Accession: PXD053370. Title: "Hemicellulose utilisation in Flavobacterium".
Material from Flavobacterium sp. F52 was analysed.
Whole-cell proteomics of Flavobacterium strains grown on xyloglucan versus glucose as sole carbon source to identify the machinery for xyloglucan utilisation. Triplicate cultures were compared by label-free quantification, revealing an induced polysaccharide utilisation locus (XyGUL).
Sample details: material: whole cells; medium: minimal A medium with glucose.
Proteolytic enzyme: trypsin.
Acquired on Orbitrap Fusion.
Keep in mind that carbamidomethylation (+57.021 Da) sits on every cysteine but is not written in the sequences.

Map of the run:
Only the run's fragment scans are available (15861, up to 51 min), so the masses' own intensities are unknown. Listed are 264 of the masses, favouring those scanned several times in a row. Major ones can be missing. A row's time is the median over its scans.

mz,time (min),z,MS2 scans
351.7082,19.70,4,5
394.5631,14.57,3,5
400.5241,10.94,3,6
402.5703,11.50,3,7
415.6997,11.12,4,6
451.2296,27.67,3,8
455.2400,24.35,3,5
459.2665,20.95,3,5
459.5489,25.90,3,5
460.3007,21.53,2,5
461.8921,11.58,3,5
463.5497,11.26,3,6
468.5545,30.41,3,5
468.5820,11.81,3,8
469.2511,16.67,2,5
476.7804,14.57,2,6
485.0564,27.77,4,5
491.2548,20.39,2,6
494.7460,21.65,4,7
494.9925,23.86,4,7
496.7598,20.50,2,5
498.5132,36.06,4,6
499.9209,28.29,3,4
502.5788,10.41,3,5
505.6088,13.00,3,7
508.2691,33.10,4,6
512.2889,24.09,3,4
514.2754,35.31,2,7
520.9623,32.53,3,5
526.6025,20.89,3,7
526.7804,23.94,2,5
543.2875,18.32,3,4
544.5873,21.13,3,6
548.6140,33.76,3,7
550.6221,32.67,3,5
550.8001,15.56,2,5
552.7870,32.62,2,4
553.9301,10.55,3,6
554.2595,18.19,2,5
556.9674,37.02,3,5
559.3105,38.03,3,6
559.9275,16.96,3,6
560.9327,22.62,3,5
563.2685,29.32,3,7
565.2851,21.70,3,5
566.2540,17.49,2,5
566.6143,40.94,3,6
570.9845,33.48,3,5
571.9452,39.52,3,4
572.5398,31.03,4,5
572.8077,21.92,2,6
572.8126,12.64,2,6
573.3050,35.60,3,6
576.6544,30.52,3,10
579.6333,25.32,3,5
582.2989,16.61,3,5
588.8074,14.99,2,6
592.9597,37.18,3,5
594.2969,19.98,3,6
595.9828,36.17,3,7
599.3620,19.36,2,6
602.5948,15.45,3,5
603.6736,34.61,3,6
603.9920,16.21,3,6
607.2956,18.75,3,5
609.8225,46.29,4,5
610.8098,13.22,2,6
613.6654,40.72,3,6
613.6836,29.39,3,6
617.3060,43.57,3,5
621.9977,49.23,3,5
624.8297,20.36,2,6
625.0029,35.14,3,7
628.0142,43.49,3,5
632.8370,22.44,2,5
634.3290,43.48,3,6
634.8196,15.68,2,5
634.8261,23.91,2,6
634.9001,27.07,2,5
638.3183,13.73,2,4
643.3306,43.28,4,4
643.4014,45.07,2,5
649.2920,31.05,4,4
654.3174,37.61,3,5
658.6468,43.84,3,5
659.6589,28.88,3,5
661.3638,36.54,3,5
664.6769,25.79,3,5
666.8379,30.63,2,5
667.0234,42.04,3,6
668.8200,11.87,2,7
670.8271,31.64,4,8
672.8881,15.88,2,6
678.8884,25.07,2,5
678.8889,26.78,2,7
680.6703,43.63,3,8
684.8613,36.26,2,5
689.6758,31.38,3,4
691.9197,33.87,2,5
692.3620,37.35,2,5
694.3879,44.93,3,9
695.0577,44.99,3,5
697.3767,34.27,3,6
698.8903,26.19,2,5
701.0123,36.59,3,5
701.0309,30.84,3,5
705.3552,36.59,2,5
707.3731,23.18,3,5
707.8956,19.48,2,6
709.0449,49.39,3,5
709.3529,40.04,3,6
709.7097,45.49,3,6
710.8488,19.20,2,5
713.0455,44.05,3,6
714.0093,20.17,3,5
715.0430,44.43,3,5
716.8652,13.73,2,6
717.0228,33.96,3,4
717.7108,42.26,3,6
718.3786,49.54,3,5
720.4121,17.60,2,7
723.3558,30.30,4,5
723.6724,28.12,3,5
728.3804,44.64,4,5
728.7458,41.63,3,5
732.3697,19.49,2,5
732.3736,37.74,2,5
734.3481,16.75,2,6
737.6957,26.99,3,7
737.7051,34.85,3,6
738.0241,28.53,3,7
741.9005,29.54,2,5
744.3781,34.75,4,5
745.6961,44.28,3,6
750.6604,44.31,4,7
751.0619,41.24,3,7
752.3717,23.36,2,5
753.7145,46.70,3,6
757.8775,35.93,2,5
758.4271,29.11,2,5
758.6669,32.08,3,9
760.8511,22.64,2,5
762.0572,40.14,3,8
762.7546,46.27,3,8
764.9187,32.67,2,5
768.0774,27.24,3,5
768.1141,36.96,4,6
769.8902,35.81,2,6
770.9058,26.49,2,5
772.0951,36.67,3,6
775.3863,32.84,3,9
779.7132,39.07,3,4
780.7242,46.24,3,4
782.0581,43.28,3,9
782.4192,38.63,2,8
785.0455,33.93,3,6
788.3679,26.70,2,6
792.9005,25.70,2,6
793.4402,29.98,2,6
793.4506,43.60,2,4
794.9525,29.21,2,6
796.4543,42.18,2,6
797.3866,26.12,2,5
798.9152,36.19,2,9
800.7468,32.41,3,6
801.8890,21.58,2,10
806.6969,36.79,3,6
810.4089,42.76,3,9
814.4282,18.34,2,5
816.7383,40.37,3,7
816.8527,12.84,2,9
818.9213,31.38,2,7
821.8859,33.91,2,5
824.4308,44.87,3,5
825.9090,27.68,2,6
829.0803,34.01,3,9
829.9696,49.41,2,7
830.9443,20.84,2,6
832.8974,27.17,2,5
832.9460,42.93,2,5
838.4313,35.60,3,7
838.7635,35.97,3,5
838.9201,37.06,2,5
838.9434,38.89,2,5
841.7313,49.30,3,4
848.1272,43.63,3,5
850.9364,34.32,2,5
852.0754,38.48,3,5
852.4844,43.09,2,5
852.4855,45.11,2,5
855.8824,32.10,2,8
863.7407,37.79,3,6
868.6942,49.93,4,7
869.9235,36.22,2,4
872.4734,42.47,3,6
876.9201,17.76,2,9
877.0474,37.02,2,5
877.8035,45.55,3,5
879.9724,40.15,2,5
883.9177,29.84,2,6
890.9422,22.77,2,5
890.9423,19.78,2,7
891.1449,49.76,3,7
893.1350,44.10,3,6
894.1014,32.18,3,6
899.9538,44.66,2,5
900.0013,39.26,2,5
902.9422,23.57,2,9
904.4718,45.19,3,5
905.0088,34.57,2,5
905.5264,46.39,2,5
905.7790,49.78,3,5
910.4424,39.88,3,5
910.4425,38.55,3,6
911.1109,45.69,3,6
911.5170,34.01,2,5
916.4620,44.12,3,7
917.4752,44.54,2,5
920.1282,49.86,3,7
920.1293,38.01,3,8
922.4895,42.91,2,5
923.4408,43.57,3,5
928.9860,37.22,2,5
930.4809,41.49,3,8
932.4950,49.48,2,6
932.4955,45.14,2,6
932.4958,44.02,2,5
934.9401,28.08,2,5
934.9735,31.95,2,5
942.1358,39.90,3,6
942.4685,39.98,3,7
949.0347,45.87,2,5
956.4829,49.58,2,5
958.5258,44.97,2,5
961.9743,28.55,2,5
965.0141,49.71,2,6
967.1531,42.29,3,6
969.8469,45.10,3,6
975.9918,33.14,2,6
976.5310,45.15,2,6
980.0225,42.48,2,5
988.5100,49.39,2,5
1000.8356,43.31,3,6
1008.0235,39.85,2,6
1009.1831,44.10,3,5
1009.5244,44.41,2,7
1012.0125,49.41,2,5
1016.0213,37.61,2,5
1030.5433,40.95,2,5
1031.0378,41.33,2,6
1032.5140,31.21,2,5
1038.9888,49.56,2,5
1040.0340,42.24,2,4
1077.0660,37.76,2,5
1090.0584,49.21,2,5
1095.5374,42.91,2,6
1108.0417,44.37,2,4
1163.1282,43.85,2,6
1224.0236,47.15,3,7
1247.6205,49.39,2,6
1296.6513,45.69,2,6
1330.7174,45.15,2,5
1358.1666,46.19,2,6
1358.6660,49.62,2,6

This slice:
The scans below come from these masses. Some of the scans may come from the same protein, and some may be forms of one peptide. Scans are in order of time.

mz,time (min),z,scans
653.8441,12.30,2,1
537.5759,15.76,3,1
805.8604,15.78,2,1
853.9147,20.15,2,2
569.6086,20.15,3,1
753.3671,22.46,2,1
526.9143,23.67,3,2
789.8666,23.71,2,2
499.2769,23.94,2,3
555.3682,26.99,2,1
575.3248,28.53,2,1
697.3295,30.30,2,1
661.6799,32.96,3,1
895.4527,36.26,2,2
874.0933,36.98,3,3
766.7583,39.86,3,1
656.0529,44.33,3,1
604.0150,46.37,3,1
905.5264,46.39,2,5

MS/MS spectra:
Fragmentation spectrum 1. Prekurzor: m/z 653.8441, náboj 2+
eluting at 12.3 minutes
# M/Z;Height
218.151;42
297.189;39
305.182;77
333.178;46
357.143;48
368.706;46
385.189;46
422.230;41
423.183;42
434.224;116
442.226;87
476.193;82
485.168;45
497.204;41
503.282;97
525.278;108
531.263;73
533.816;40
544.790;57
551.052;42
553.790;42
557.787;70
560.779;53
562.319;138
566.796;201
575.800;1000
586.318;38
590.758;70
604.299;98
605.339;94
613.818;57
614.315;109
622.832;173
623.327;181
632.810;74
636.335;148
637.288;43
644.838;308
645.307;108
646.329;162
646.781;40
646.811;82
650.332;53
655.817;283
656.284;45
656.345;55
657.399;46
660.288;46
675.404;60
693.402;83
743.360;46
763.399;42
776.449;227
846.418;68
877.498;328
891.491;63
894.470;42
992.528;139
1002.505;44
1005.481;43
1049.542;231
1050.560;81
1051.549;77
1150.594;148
Fragment assignments: [(305.182, "y3"), (434.224, "y4"), (525.278, "y10²⁺"), (562.319, "y5"), (566.796, "y11-H2O²⁺"), (575.800, "y11²⁺"), (644.838, "prec-H2O²⁺"), (657.399, "y6-H2O"), (675.404, "y6"), (776.449, "y7"), (877.498, "y8"), (992.528, "y9"), (1002.505, "b10"), (1049.542, "y10"), (1150.594, "y11")]
Putative peptide: GVTGDTTIKEGTK - 0.99

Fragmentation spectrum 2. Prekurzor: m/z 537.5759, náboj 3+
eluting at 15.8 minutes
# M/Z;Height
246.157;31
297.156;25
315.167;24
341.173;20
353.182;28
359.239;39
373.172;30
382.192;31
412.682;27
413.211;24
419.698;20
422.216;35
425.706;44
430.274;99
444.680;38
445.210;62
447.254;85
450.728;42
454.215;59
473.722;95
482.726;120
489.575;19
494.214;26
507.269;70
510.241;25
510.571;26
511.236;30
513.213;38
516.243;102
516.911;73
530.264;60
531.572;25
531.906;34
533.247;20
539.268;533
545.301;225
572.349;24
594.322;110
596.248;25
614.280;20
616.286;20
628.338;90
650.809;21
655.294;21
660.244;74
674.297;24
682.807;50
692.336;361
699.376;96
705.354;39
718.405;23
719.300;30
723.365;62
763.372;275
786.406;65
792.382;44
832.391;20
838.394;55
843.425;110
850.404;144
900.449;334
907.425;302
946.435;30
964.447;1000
Fragment assignments: [(353.182, "y6-H2O²⁺"), (419.698, "y7²⁺"), (444.680, "b7²⁺"), (447.254, "y4"), (513.213, "b4"), (516.243, "prec-CH4SO³⁺"), (531.572, "prec-H2O³⁺"), (531.906, "prec-NH3³⁺"), (594.322, "y5"), (596.248, "b5-CH4SO"), (614.280, "y10²⁺"), (650.809, "y11-CH4SO²⁺"), (660.244, "b5"), (674.297, "y11-NH3²⁺"), (682.807, "y11²⁺"), (705.354, "y6-H2O"), (723.365, "y6"), (838.394, "y7")]
Putative peptide: M(ox)VHEM(ox)IDEFGKDK - 0.90
From: Uroporphyrinogen decarboxylase (hemE, A0A444VWP3, Flavobacterium anhuiense)

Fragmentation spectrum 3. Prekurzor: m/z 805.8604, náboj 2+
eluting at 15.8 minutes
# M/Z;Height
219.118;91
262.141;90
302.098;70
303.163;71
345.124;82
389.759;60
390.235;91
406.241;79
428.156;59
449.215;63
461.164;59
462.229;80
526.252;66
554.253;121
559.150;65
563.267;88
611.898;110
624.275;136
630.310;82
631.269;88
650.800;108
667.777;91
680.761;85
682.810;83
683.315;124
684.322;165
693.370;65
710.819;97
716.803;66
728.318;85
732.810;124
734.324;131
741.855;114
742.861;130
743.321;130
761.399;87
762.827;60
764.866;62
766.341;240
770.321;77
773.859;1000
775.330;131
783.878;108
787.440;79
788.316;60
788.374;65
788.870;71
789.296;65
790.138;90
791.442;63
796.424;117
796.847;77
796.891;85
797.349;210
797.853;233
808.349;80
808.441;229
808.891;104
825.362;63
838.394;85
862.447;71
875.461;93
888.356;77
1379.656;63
Fragment assignments: [(219.118, "a2"), (262.141, "y2"), (390.235, "y3"), (449.215, "b4-CH4SO"), (682.810, "y11²⁺"), (683.315, "y11²⁺ isotope"), (732.810, "b12²⁺"), (773.859, "prec-CH4SO²⁺"), (796.847, "prec-H2O²⁺"), (797.349, "prec-NH3²⁺"), (797.853, "prec-NH3²⁺ isotope"), (838.394, "y7"), (888.356, "b7")]
Putative peptide: M(ox)VHEM(ox)IDEFGKDK - 0.90
From: Uroporphyrinogen decarboxylase (hemE, A0A444VWP3, Flavobacterium anhuiense)

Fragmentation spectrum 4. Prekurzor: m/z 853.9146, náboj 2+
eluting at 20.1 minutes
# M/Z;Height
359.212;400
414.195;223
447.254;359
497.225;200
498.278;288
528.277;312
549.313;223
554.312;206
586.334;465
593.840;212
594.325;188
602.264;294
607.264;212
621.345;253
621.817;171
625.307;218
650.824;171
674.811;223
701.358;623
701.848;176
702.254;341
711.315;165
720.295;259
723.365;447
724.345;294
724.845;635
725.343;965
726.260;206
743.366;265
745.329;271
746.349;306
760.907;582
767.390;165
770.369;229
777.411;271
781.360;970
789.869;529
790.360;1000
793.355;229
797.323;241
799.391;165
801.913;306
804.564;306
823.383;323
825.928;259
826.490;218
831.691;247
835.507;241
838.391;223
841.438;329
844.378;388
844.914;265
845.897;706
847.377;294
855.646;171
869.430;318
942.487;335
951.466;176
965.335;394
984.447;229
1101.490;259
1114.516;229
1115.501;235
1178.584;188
Relative to scan 2, this peptide measures about 96.11 Da heavier. Recurring here: scan 2's y4, y5, y6 and y7.
Fragment assignments: [(359.212, "b3"), (447.254, "y4"), (594.325, "y5"), (625.307, "b5"), (674.811, "y11²⁺"), (723.365, "y6"), (724.345, "y12²⁺"), (781.360, "y13-NH3²⁺"), (789.869, "y13²⁺"), (838.391, "y7"), (841.438, "a7"), (844.914, "prec-H2O²⁺"), (869.430, "b7"), (951.466, "y8"), (984.447, "b8")]
Putative peptide: KMVHEMIDEFGKDK - 0.99
From: Uroporphyrinogen decarboxylase (hemE, A0A444VWP3, Flavobacterium anhuiense)

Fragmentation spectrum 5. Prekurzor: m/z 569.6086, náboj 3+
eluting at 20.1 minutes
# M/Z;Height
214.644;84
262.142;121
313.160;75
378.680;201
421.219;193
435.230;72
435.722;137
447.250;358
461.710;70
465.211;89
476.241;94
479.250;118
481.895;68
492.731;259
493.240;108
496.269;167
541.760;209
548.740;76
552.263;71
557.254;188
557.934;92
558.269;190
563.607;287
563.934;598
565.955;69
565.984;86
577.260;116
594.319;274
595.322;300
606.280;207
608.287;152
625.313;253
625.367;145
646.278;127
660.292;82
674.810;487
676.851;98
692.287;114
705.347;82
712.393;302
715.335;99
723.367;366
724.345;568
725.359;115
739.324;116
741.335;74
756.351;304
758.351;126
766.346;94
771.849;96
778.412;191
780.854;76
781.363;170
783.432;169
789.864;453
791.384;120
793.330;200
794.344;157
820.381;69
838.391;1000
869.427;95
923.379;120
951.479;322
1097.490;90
The same neutral mass as scan 4, in a different charge state and at about the same time. Recurring here: scan 4's y4, y5, y6, y7, y8, y11²⁺, y12²⁺ and y13²⁺.
Fragment assignments: [(262.142, "y2"), (313.160, "b5²⁺"), (378.680, "b6²⁺"), (435.230, "b7²⁺"), (447.250, "y4"), (476.241, "y8²⁺"), (479.250, "b4-NH3"), (492.731, "b8²⁺"), (496.269, "b4"), (541.760, "y9²⁺"), (548.740, "b9-NH3²⁺"), (557.254, "b9²⁺"), (563.607, "prec-H2O³⁺"), (563.934, "prec-NH3³⁺"), (594.319, "y5"), (606.280, "y10²⁺"), (608.287, "b5-NH3"), (625.313, "b5"), (674.810, "y11²⁺"), (705.347, "y6-H2O"), (715.335, "y12-H2O²⁺"), (723.367, "y6"), (724.345, "y12²⁺"), (739.324, "b6-NH3"), (756.351, "b6"), (771.849, "b13-H2O²⁺"), (780.854, "b13²⁺"), (781.363, "y13-NH3²⁺"), (789.864, "y13²⁺"), (820.381, "y7-H2O"), (838.391, "y7"), (869.427, "b7"), (951.479, "y8")]
Putative peptide: KMVHEMIDEFGKDK - 0.99
From: Uroporphyrinogen decarboxylase (hemE, A0A444VWP3, Flavobacterium anhuiense)

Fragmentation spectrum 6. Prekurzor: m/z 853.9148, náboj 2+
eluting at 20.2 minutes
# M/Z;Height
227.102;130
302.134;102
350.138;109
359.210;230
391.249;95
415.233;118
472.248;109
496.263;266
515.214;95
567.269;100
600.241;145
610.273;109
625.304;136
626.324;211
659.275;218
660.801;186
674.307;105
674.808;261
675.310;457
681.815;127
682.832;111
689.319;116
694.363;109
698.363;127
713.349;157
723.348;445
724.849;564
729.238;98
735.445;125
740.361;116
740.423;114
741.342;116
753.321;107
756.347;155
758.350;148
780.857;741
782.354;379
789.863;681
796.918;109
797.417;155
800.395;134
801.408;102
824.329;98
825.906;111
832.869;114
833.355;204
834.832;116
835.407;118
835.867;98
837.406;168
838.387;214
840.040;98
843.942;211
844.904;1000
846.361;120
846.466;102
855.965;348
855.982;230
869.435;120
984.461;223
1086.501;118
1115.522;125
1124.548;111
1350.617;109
The same precursor as scan 4 and at about the same time. Shared peaks include scan 4's b3, b5, b7, b8, y7, y11²⁺ and y13²⁺.
Fragment assignments: [(359.210, "b3"), (496.263, "b4"), (625.304, "b5"), (674.808, "y11²⁺"), (723.348, "b12²⁺"), (756.347, "b6"), (780.857, "b13²⁺"), (789.863, "y13²⁺"), (838.387, "y7"), (844.904, "prec-H2O²⁺"), (869.435, "b7"), (984.461, "b8")]
Putative peptide: KMVHEMIDEFGKDK - 0.99
From: Uroporphyrinogen decarboxylase (hemE, A0A444VWP3, Flavobacterium anhuiense)

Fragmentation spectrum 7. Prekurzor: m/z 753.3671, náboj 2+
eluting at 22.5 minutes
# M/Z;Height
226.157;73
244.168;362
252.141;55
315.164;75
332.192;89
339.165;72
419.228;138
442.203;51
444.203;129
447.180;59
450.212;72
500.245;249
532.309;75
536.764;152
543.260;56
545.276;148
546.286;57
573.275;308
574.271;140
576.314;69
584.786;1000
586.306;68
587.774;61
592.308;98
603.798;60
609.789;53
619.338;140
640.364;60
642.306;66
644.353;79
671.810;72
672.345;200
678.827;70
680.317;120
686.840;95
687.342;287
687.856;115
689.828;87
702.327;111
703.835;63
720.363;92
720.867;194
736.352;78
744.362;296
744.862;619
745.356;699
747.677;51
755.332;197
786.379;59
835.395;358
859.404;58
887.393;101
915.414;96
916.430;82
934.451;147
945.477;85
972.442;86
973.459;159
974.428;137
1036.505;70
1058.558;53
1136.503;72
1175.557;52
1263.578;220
Fragment assignments: [(315.164, "y3-NH3"), (332.192, "y3"), (419.228, "y4"), (444.203, "b7²⁺"), (500.245, "b4"), (532.309, "y5"), (587.774, "b10²⁺"), (619.338, "y6"), (671.810, "b12-NH3²⁺"), (680.317, "b12²⁺"), (744.362, "prec-H2O²⁺"), (744.862, "prec-NH3²⁺"), (859.404, "a7"), (887.393, "b7"), (974.428, "b8")]
Putative peptide: RLDDNSWSISNAK - 0.99
From: M61 glycyl aminopeptidase (BB050_00290, A0AAC9CYN4, Flavobacterium anhuiense)

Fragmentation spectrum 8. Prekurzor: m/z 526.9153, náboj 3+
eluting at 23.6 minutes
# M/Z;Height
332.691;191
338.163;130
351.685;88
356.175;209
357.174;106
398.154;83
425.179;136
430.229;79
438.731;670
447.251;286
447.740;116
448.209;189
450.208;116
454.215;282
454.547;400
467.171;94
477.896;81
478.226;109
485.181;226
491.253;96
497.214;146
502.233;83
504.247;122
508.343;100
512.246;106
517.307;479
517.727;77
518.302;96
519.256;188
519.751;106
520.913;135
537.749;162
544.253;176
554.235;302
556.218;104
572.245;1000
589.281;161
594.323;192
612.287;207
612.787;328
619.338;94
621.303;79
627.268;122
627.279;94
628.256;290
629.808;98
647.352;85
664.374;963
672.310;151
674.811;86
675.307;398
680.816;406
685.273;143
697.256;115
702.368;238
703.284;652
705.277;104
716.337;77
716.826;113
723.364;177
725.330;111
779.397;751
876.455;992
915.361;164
Against scan 2, the neutral mass is about 31.98 Da lighter. The peaks in common include scan 2's y4, y5 and y6. Shifted by that mass: that scan's b5 to 628.256.
Fragment assignments: [(430.229, "y4-NH3"), (447.251, "y4"), (450.208, "y11³⁺"), (497.214, "b4"), (520.913, "prec-H2O³⁺"), (594.323, "y5"), (628.256, "b5"), (674.811, "y11²⁺"), (723.364, "y6")]
Putative peptide: MVHEMIDEFGKDK - 0.90
From: Uroporphyrinogen decarboxylase (hemE, A0A444VWP3, Flavobacterium anhuiense)

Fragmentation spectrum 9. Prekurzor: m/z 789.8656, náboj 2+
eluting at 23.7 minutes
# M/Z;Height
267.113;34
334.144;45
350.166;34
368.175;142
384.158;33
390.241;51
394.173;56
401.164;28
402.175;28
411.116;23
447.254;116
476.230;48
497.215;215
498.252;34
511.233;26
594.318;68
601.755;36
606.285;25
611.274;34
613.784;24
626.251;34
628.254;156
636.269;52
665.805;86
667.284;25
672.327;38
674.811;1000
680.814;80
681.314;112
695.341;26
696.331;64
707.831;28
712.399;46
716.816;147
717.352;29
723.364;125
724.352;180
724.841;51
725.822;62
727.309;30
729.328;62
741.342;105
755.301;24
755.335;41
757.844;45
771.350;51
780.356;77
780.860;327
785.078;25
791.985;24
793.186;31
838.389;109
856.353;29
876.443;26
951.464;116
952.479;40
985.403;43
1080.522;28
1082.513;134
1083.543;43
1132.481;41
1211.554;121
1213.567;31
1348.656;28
The same neutral mass as scan 8, in a different charge state and at about the same time. Shared peaks include scan 8's b4, b5, y4, y5, y6 and y11²⁺.
Fragment assignments: [(350.166, "b3-H2O"), (368.175, "b3"), (390.241, "y3"), (447.254, "y4"), (497.215, "b4"), (511.233, "HEMI internal"), (594.318, "y5"), (606.285, "y10²⁺"), (628.254, "b5"), (665.805, "y11-H2O²⁺"), (674.811, "y11²⁺"), (716.816, "b12²⁺"), (723.364, "y6"), (724.352, "y12²⁺"), (741.342, "b6"), (780.860, "prec-H2O²⁺"), (838.389, "y7"), (856.353, "b7"), (951.464, "y8"), (985.403, "b8"), (1082.513, "y9"), (1132.481, "b9"), (1211.554, "y10")]
Putative peptide: MVHEMIDEFGKDK - 0.99
From: Uroporphyrinogen decarboxylase (hemE, A0A444VWP3, Flavobacterium anhuiense)

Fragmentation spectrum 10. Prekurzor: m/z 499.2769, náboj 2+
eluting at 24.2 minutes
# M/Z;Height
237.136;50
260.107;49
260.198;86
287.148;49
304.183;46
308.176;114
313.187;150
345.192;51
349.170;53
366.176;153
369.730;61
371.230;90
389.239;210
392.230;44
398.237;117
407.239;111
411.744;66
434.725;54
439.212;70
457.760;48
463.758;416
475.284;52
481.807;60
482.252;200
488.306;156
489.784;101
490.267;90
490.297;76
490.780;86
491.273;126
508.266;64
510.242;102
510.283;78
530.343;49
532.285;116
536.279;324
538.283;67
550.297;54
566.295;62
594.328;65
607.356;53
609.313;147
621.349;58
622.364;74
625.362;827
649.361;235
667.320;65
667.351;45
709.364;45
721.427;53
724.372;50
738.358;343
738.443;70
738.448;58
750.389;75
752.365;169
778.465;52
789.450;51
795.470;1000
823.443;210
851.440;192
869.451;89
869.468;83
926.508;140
Fragment assignments: [(260.107, "b3"), (260.198, "y2"), (304.183, "y5-H2O²⁺"), (313.187, "y5²⁺"), (366.176, "HVE internal"), (369.730, "y6²⁺"), (371.230, "y3-H2O"), (389.239, "y3"), (398.237, "y7²⁺"), (407.239, "GIHV internal"), (439.212, "MGIH internal"), (463.758, "y8²⁺"), (482.252, "a5"), (488.306, "y4"), (490.267, "prec-H2O²⁺"), (510.242, "b5"), (607.356, "y5-H2O"), (609.313, "b6"), (625.362, "y5"), (721.427, "y6-NH3"), (738.358, "b7"), (738.448, "y6"), (795.470, "y7"), (823.443, "a8"), (851.440, "b8"), (926.508, "y8")]
Putative peptide: AMGIHVELK - 0.99
From: Uroporphyrinogen decarboxylase (hemE, A0A444VWP3, Flavobacterium anhuiense)

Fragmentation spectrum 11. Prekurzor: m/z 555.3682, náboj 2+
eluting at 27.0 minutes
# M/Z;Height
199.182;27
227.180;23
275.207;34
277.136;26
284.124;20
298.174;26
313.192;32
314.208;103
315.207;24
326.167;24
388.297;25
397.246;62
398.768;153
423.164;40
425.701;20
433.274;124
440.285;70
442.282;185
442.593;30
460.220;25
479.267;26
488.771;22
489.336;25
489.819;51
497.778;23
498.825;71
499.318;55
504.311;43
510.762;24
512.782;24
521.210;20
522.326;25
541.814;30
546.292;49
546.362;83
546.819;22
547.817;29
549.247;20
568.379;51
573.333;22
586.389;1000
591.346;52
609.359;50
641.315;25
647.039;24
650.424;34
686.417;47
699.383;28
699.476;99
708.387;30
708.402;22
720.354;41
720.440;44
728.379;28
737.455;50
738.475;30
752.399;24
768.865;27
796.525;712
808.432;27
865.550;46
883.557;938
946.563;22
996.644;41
Fragment assignments: [(199.182, "a2"), (275.207, "y2"), (298.174, "LSP internal"), (314.208, "b3"), (388.297, "y3"), (398.768, "y7²⁺"), (433.274, "y8-H2O²⁺"), (440.285, "PTIK internal"), (442.282, "y8²⁺"), (489.336, "y4"), (489.819, "y9-H2O²⁺"), (498.825, "y9²⁺"), (522.326, "PIPTI internal"), (546.362, "prec-H2O²⁺"), (568.379, "y5-H2O"), (586.389, "y5"), (650.424, "PIPTIK internal"), (699.476, "y6"), (796.525, "y7"), (865.550, "y8-H2O"), (883.557, "y8"), (996.644, "y9")]
Putative peptide: LLSPIPTIKK - 0.99
From: Uroporphyrinogen decarboxylase (hemE, A0A444VWP3, Flavobacterium anhuiense)

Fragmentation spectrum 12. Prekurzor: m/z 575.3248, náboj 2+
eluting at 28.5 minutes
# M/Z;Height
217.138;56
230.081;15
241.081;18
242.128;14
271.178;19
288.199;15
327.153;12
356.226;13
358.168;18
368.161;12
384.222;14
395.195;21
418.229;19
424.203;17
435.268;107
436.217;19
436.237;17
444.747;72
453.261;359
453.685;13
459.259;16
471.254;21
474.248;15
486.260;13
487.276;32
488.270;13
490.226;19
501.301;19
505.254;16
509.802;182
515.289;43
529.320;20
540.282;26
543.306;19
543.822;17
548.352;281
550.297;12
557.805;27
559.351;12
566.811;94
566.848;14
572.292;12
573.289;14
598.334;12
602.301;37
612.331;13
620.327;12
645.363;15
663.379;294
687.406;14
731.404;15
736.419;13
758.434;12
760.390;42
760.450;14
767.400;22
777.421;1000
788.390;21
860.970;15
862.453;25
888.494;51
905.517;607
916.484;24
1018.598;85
Fragment assignments: [(217.138, "a2"), (271.178, "y2-NH3"), (288.199, "y2"), (356.226, "LKN internal"), (358.168, "KND internal"), (435.268, "y3"), (444.747, "y7-NH3²⁺"), (453.261, "y7²⁺"), (471.254, "LKND internal"), (488.270, "b8²⁺"), (490.226, "NDLF internal"), (509.802, "y8²⁺"), (548.352, "y4"), (566.811, "prec-NH3²⁺"), (645.363, "y5-H2O"), (663.379, "y5"), (760.390, "y6-NH3"), (777.421, "y6"), (862.453, "b7"), (888.494, "y7-NH3"), (905.517, "y7"), (1018.598, "y8")]
Putative peptide: MLKNDLFLR - 0.75; else MIKNDLFLR - 0.25
Mass alone cannot separate the I and L versions.
From: Uroporphyrinogen decarboxylase (hemE, A0A444VWP3, Flavobacterium anhuiense)

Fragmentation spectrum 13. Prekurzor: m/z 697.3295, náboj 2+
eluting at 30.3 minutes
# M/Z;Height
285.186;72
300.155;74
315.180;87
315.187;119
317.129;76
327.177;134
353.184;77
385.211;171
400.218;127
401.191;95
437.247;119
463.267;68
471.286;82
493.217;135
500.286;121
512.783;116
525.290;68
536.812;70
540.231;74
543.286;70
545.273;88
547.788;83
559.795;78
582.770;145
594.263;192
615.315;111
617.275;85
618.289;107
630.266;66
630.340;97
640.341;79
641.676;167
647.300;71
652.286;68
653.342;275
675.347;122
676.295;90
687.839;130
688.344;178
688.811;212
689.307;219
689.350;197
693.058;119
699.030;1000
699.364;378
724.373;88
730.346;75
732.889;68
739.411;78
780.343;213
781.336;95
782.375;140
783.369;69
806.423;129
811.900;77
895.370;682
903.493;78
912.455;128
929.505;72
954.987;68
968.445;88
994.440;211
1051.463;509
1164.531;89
Fragment assignments: [(315.180, "y3-H2O"), (400.218, "b5"), (493.217, "y4"), (582.770, "y10²⁺"), (594.263, "y5"), (618.289, "y11²⁺"), (688.811, "prec-NH3²⁺"), (689.307, "prec-NH3²⁺ isotope"), (780.343, "y6"), (782.375, "b8-H2O"), (895.370, "y7"), (994.440, "y8"), (1051.463, "y9"), (1164.531, "y10")]
Putative peptide: ASALGVDWTCSAR - 0.99
From: Uroporphyrinogen decarboxylase (hemE, A0A444VWP3, Flavobacterium anhuiense)

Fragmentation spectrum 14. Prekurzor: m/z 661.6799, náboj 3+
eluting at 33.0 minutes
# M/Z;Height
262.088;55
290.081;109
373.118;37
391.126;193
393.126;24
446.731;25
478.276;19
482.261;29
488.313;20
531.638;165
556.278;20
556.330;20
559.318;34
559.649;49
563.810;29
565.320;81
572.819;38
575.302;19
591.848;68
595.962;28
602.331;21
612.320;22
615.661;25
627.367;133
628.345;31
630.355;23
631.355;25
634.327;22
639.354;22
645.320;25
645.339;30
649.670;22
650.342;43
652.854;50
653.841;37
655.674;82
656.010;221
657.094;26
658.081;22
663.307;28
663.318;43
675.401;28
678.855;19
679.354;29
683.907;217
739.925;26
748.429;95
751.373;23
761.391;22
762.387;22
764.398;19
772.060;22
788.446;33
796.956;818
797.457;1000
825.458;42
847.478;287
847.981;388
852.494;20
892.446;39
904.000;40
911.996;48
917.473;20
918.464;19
Fragment assignments: [(262.088, "a2"), (290.081, "b2"), (373.118, "b3-H2O"), (391.126, "b3"), (482.261, "PELAA internal"), (531.638, "y14³⁺"), (556.330, "y9²⁺"), (565.320, "y15³⁺"), (591.848, "y10²⁺"), (627.367, "y11²⁺"), (655.674, "prec-H2O³⁺"), (656.010, "prec-NH3³⁺"), (675.401, "y12-NH3²⁺"), (683.907, "y12²⁺"), (748.429, "y13²⁺"), (788.446, "y14-NH3²⁺"), (796.956, "y14²⁺"), (797.457, "y14²⁺ isotope"), (847.478, "y15²⁺"), (847.981, "y15²⁺ isotope"), (852.494, "y7-NH3"), (911.996, "y16²⁺")]
Putative peptide: CETPELAAEITVQPIRR - 0.99
From: Uroporphyrinogen decarboxylase (hemE, A0A444VWP3, Flavobacterium anhuiense)

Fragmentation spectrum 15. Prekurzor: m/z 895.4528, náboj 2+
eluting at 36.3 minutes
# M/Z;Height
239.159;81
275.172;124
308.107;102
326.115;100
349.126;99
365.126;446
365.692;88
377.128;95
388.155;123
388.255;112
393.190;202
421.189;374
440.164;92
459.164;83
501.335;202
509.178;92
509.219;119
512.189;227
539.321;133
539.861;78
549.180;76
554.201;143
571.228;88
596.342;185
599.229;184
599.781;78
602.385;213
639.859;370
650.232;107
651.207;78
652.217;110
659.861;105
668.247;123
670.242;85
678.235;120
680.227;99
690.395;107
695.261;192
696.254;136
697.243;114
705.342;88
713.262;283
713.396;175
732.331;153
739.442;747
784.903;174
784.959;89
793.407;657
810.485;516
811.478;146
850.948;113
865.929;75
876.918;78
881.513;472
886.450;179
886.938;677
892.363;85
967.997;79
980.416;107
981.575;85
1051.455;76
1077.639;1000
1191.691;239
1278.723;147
Fragment assignments: [(275.172, "y2"), (308.107, "FC internal"), (365.126, "b3"), (388.255, "y3"), (501.335, "y4"), (509.178, "CFSN internal"), (512.189, "b4"), (539.321, "y10²⁺"), (571.228, "a5"), (596.342, "y11²⁺"), (599.229, "b5"), (602.385, "y5"), (639.859, "y12²⁺"), (695.261, "b6-H2O"), (696.254, "b6-NH3"), (713.262, "b6"), (713.396, "y13²⁺"), (739.442, "y6"), (784.903, "y14-NH3²⁺"), (793.407, "y14²⁺"), (810.485, "y7"), (881.513, "y8"), (886.450, "prec-H2O²⁺"), (886.938, "prec-NH3²⁺"), (892.363, "b8-NH3"), (980.416, "b9"), (1051.455, "b10"), (1077.639, "y10"), (1191.691, "y11"), (1278.723, "y12")]
Putative peptide: GFCFSNPVAAHTLLQK - 0.99
From: Uroporphyrinogen decarboxylase (hemE, A0A444VWP3, Flavobacterium anhuiense)

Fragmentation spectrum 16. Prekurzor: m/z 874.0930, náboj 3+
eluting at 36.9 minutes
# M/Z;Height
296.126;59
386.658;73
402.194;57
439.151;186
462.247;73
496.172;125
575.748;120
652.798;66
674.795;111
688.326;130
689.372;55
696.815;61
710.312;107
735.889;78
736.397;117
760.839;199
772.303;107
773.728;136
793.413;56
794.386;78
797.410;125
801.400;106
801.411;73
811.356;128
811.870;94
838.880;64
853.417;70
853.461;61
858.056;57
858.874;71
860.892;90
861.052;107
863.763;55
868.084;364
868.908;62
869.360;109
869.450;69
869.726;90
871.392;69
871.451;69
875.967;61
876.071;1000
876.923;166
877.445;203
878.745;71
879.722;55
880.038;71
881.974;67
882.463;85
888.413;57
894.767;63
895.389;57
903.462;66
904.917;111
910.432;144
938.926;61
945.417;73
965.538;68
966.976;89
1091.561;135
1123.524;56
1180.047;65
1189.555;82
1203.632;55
Fragment assignments: [(439.151, "b4"), (496.172, "b5"), (575.748, "b11²⁺"), (674.795, "b13²⁺"), (688.326, "y6"), (710.312, "b14²⁺"), (735.889, "y14²⁺"), (736.397, "y14²⁺ isotope"), (760.839, "b15²⁺"), (773.728, "y22³⁺"), (801.411, "y7"), (811.356, "b16²⁺"), (860.892, "b17²⁺"), (868.084, "prec-H2O³⁺"), (882.463, "y8-H2O"), (910.432, "b18²⁺"), (966.976, "b19²⁺"), (1091.561, "y21²⁺"), (1123.524, "b22²⁺"), (1180.047, "b23-H2O²⁺")]
Putative peptide: DDAHGFGALEHPTATTVVLPESMPK - 0.90
From: M61 glycyl aminopeptidase (BB050_00290, A0AAC9CYN4, Flavobacterium anhuiense)

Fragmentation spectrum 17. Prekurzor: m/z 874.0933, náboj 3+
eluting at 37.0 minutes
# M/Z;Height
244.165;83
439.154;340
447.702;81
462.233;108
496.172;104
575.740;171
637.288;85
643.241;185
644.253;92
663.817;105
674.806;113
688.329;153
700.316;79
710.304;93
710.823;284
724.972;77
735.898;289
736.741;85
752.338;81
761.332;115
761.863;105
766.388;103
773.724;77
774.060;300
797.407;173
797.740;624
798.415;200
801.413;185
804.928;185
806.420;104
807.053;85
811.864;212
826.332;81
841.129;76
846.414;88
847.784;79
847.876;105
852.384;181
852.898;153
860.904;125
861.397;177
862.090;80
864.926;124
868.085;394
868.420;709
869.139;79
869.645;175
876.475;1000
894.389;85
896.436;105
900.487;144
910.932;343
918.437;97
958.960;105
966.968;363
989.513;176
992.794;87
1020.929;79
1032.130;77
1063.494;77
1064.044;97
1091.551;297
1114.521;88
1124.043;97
The same precursor as scan 16 and at about the same time. The peaks in common include that scan's b14²⁺, b17²⁺, b19²⁺, y6, y7, y14²⁺, y21²⁺ and y22³⁺.
Fragment assignments: [(244.165, "y2"), (439.154, "b4"), (462.233, "y4"), (496.172, "b5"), (575.740, "b11²⁺"), (643.241, "b6"), (674.806, "b13²⁺"), (688.329, "y6"), (710.304, "b14²⁺"), (735.898, "y14²⁺"), (773.724, "y22³⁺"), (797.407, "y23³⁺"), (801.413, "y7"), (860.904, "b17²⁺"), (868.085, "prec-H2O³⁺"), (868.420, "prec-NH3³⁺"), (900.487, "y8"), (966.968, "b19²⁺"), (989.513, "y19²⁺"), (1091.551, "y21²⁺"), (1114.521, "b22-H2O²⁺")]
Putative peptide: DDAHGFGALEHPTATTVVLPESMPK - 0.90
From: M61 glycyl aminopeptidase (BB050_00290, A0AAC9CYN4, Flavobacterium anhuiense)

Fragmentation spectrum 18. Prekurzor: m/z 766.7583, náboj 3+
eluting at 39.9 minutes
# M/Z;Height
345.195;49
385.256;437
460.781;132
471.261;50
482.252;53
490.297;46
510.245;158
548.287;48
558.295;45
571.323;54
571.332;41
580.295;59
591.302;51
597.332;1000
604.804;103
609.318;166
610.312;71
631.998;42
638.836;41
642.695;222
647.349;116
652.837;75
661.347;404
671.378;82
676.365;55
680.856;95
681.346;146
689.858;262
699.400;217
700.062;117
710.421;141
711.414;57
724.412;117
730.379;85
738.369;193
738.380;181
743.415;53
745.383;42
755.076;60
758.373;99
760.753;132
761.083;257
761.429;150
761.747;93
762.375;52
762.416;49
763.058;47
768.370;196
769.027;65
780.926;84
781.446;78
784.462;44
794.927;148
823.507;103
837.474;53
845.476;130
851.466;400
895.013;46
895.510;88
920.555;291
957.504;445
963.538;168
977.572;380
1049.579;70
Against scan 10, this peptide measures about 1300.71 Da heavier. Recurring here: scan 10's b5 and b6. Moved by the same mass, divided by the ion's charge: scan 10's y5²⁺ to 963.538 (y17²⁺ here).
Fragment assignments: [(385.256, "y3"), (460.781, "y8²⁺"), (482.252, "a5"), (510.245, "b5"), (591.302, "b6-H2O"), (597.332, "y5"), (604.804, "b11²⁺"), (609.318, "b6"), (652.837, "b12-NH3²⁺"), (661.347, "b12²⁺"), (680.856, "b13-H2O²⁺"), (681.346, "b13-NH3²⁺"), (689.858, "b13²⁺"), (699.400, "y19³⁺"), (710.421, "y6"), (724.412, "y13²⁺"), (738.380, "b14²⁺"), (760.753, "prec-H2O³⁺"), (761.083, "prec-NH3³⁺"), (794.927, "b15²⁺"), (823.507, "y7"), (845.476, "y15²⁺"), (851.466, "b16²⁺"), (895.013, "y16²⁺"), (895.510, "y16²⁺ isotope"), (920.555, "y8"), (957.504, "b18²⁺"), (963.538, "y17²⁺"), (977.572, "y9")]
Putative peptide: AMGIHVELKDNLGPIIPDPIR - 0.99
From: Uroporphyrinogen decarboxylase (hemE, A0A444VWP3, Flavobacterium anhuiense)

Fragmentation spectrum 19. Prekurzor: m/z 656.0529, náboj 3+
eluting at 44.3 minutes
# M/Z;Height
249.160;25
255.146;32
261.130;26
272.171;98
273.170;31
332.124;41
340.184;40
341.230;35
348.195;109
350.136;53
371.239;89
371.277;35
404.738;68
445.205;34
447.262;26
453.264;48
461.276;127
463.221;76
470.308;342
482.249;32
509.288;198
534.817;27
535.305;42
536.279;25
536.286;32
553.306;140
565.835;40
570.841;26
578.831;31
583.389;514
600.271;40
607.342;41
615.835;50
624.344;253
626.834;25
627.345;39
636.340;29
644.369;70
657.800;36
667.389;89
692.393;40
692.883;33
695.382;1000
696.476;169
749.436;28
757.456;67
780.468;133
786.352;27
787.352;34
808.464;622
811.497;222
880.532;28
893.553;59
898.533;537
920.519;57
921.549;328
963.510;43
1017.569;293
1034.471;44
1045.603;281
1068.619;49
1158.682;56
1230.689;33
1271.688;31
Fragment assignments: [(255.146, "y2-NH3"), (272.171, "y2"), (332.124, "FSD-H2O internal"), (341.230, "b3"), (348.195, "b7²⁺"), (350.136, "FSD internal"), (371.239, "y3"), (404.738, "b8²⁺"), (461.276, "b9²⁺"), (463.221, "LFSD internal"), (470.308, "y4"), (534.817, "b10²⁺"), (535.305, "b5-H2O"), (536.286, "b5-NH3"), (553.306, "b5"), (570.841, "y10-H2O²⁺"), (583.389, "y5"), (624.344, "b6"), (626.834, "b12-H2O²⁺"), (667.389, "a7"), (695.382, "b7"), (696.476, "y6"), (780.468, "a8"), (808.464, "b8"), (811.497, "y7"), (880.532, "y8-H2O"), (893.553, "a9"), (898.533, "y8"), (921.549, "b9"), (1045.603, "y9"), (1068.619, "b10"), (1158.682, "y10")]
Putative peptide: RIAPDAAILFSDILVVPR - 0.99
From: Uroporphyrinogen decarboxylase (hemE, A0A444VWP3, Flavobacterium anhuiense)

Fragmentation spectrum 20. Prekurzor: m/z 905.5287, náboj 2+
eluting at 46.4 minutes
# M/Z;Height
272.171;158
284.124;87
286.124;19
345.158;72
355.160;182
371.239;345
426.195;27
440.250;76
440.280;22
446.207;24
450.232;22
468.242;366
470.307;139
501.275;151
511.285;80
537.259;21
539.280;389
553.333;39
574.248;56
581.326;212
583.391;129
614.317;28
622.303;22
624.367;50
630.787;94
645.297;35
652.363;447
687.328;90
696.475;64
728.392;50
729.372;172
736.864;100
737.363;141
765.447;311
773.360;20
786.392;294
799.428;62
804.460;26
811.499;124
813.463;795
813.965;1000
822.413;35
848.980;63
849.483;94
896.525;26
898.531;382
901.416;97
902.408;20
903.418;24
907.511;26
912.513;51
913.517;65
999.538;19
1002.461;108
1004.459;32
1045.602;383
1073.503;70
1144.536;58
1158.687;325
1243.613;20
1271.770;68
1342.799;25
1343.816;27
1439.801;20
Compared with scan 19, this peptide measures about 156.09 Da lighter. Recurring here: that scan's y3, y4, y5, y6, y7, y8, y9 and y10. Shifted by that mass: that scan's b6 to 468.242 (b5 here), b7 to 539.280 (b6 here), b8 to 652.363 (b7 here), b9 to 765.447 (b8 here), b10 to 912.513 (b9 here).
Fragment assignments: [(272.171, "y2"), (284.124, "APD internal"), (355.160, "APDA internal"), (371.239, "y3"), (440.250, "a5"), (450.232, "b5-H2O"), (468.242, "b5"), (470.307, "y4"), (511.285, "a6"), (539.280, "b6"), (581.326, "PDAAIL internal"), (583.391, "y5"), (624.367, "a7"), (652.363, "b7"), (696.475, "y6"), (765.447, "b8"), (804.460, "y15-H2O²⁺"), (811.499, "y7"), (813.463, "y15²⁺"), (813.965, "y15²⁺ isotope"), (848.980, "y16²⁺"), (849.483, "y16²⁺ isotope"), (896.525, "prec-H2O²⁺"), (898.531, "y8"), (912.513, "b9"), (999.538, "b10"), (1045.602, "y9"), (1158.687, "y10"), (1271.770, "y11"), (1342.799, "y12"), (1439.801, "b14")]
Putative peptide: IAPDAAILFSDILVVPR - 0.99
From: Uroporphyrinogen decarboxylase (hemE, A0A444VWP3, Flavobacterium anhuiense)

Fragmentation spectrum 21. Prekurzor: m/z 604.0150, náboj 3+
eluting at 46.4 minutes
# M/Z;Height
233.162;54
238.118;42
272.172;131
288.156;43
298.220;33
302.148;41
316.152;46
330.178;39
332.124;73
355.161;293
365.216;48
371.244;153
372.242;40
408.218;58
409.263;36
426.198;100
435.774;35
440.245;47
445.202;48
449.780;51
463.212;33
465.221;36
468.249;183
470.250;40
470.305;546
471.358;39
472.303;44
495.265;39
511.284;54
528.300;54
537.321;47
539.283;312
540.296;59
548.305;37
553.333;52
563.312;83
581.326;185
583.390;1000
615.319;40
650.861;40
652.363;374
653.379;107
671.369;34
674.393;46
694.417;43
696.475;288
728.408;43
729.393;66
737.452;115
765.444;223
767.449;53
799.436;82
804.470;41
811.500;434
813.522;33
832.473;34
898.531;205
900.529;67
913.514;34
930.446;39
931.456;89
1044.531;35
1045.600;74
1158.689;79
The same neutral mass as scan 20, in a different charge state and at about the same time. The peaks in common include that scan's y3, y4, y5, y6, y7, y8, y9 and y10.
Fragment assignments: [(272.172, "y2"), (316.152, "SDI internal"), (355.161, "APDA internal"), (371.244, "y3"), (449.780, "y8²⁺"), (468.249, "b5"), (470.305, "y4"), (511.284, "a6"), (539.283, "b6"), (581.326, "PDAAIL internal"), (583.390, "y5"), (652.363, "b7"), (696.475, "y6"), (737.452, "a8"), (765.444, "b8"), (804.470, "y15-H2O²⁺"), (811.500, "y7"), (898.531, "y8"), (1045.600, "y9"), (1158.689, "y10")]
Putative peptide: IAPDAAILFSDILVVPR - 0.90
From: Uroporphyrinogen decarboxylase (hemE, A0A444VWP3, Flavobacterium anhuiense)

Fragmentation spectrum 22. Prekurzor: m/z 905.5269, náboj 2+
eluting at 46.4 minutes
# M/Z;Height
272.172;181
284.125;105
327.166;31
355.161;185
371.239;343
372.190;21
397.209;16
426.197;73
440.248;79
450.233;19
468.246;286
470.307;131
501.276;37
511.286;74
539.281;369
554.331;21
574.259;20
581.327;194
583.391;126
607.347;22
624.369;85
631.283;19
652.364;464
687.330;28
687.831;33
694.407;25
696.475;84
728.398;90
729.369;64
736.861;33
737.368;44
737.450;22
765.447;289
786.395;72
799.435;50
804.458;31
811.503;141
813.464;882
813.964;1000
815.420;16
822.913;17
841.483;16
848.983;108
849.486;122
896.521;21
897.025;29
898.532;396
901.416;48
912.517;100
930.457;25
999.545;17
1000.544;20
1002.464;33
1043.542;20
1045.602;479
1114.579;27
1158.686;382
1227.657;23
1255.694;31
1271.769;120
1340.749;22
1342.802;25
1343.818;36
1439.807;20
Same precursor as scan 20 and at about the same time. The peaks in common include scan 20's y7, y8, y9, y10, y11, y12, y15²⁺ and y16²⁺.
Fragment assignments: [(272.172, "y2"), (284.125, "APD internal"), (355.161, "APDA internal"), (371.239, "y3"), (397.209, "b4"), (440.248, "a5"), (450.233, "b5-H2O"), (468.246, "b5"), (470.307, "y4"), (511.286, "a6"), (539.281, "b6"), (581.327, "PDAAIL internal"), (583.391, "y5"), (624.369, "a7"), (652.364, "b7"), (696.475, "y6"), (737.450, "a8"), (765.447, "b8"), (804.458, "y15-H2O²⁺"), (811.503, "y7"), (813.464, "y15²⁺"), (813.964, "y15²⁺ isotope"), (848.983, "y16²⁺"), (849.486, "y16²⁺ isotope"), (896.521, "prec-H2O²⁺"), (897.025, "prec-H2O²⁺ isotope"), (898.532, "y8"), (912.517, "b9"), (999.545, "b10"), (1000.544, "b10 isotope"), (1045.602, "y9"), (1114.579, "b11"), (1158.686, "y10"), (1227.657, "b12"), (1271.769, "y11"), (1340.749, "b13"), (1342.802, "y12"), (1439.807, "b14")]
Putative peptide: IAPDAAILFSDILVVPR - 0.99
From: Uroporphyrinogen decarboxylase (hemE, A0A444VWP3, Flavobacterium anhuiense)

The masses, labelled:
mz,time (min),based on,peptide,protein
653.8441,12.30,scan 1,GVTGDTTIKEGTK,-
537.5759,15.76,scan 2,M(ox)VHEM(ox)IDEFGKDK,hemE
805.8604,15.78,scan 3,M(ox)VHEM(ox)IDEFGKDK,hemE
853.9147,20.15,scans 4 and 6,KMVHEMIDEFGKDK,hemE
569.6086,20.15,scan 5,KMVHEMIDEFGKDK,hemE
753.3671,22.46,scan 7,RLDDNSWSISNAK,M61 glycyl aminopeptidase (A0AAC9CYN4)
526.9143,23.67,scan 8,MVHEMIDEFGKDK,hemE
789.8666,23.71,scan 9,MVHEMIDEFGKDK,hemE
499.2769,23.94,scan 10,AMGIHVELK,hemE
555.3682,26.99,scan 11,LLSPIPTIKK,hemE
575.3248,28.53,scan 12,MLKNDLFLR (I or L uncertain),hemE
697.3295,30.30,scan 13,ASALGVDWTCSAR,hemE
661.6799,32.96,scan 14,CETPELAAEITVQPIRR,hemE
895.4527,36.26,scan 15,GFCFSNPVAAHTLLQK,hemE
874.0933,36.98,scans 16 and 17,DDAHGFGALEHPTATTVVLPESMPK,M61 glycyl aminopeptidase (A0AAC9CYN4)
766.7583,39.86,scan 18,AMGIHVELKDNLGPIIPDPIR,hemE
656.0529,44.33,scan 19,RIAPDAAILFSDILVVPR,hemE
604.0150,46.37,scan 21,IAPDAAILFSDILVVPR,hemE
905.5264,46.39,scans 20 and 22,IAPDAAILFSDILVVPR,hemE

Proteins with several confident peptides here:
- Scans 2, 3, 4, 5, 6, 8, 9, 10, 11, 12, 13, 14, 15, 18, 19, 20, 21 and 22: 11 peptides of Uroporphyrinogen decarboxylase (hemE, A0A444VWP3, Flavobacterium anhuiense). These scans cover residues 1-9, 47-101, 166-181, 256-268 and 289-311 of its 341 residues.
- Scans 7, 16 and 17: 2 peptides of M61 glycyl aminopeptidase (BB050_00290, A0AAC9CYN4, Flavobacterium anhuiense). These scans cover residues 109-121 and 290-314 of its 631 residues.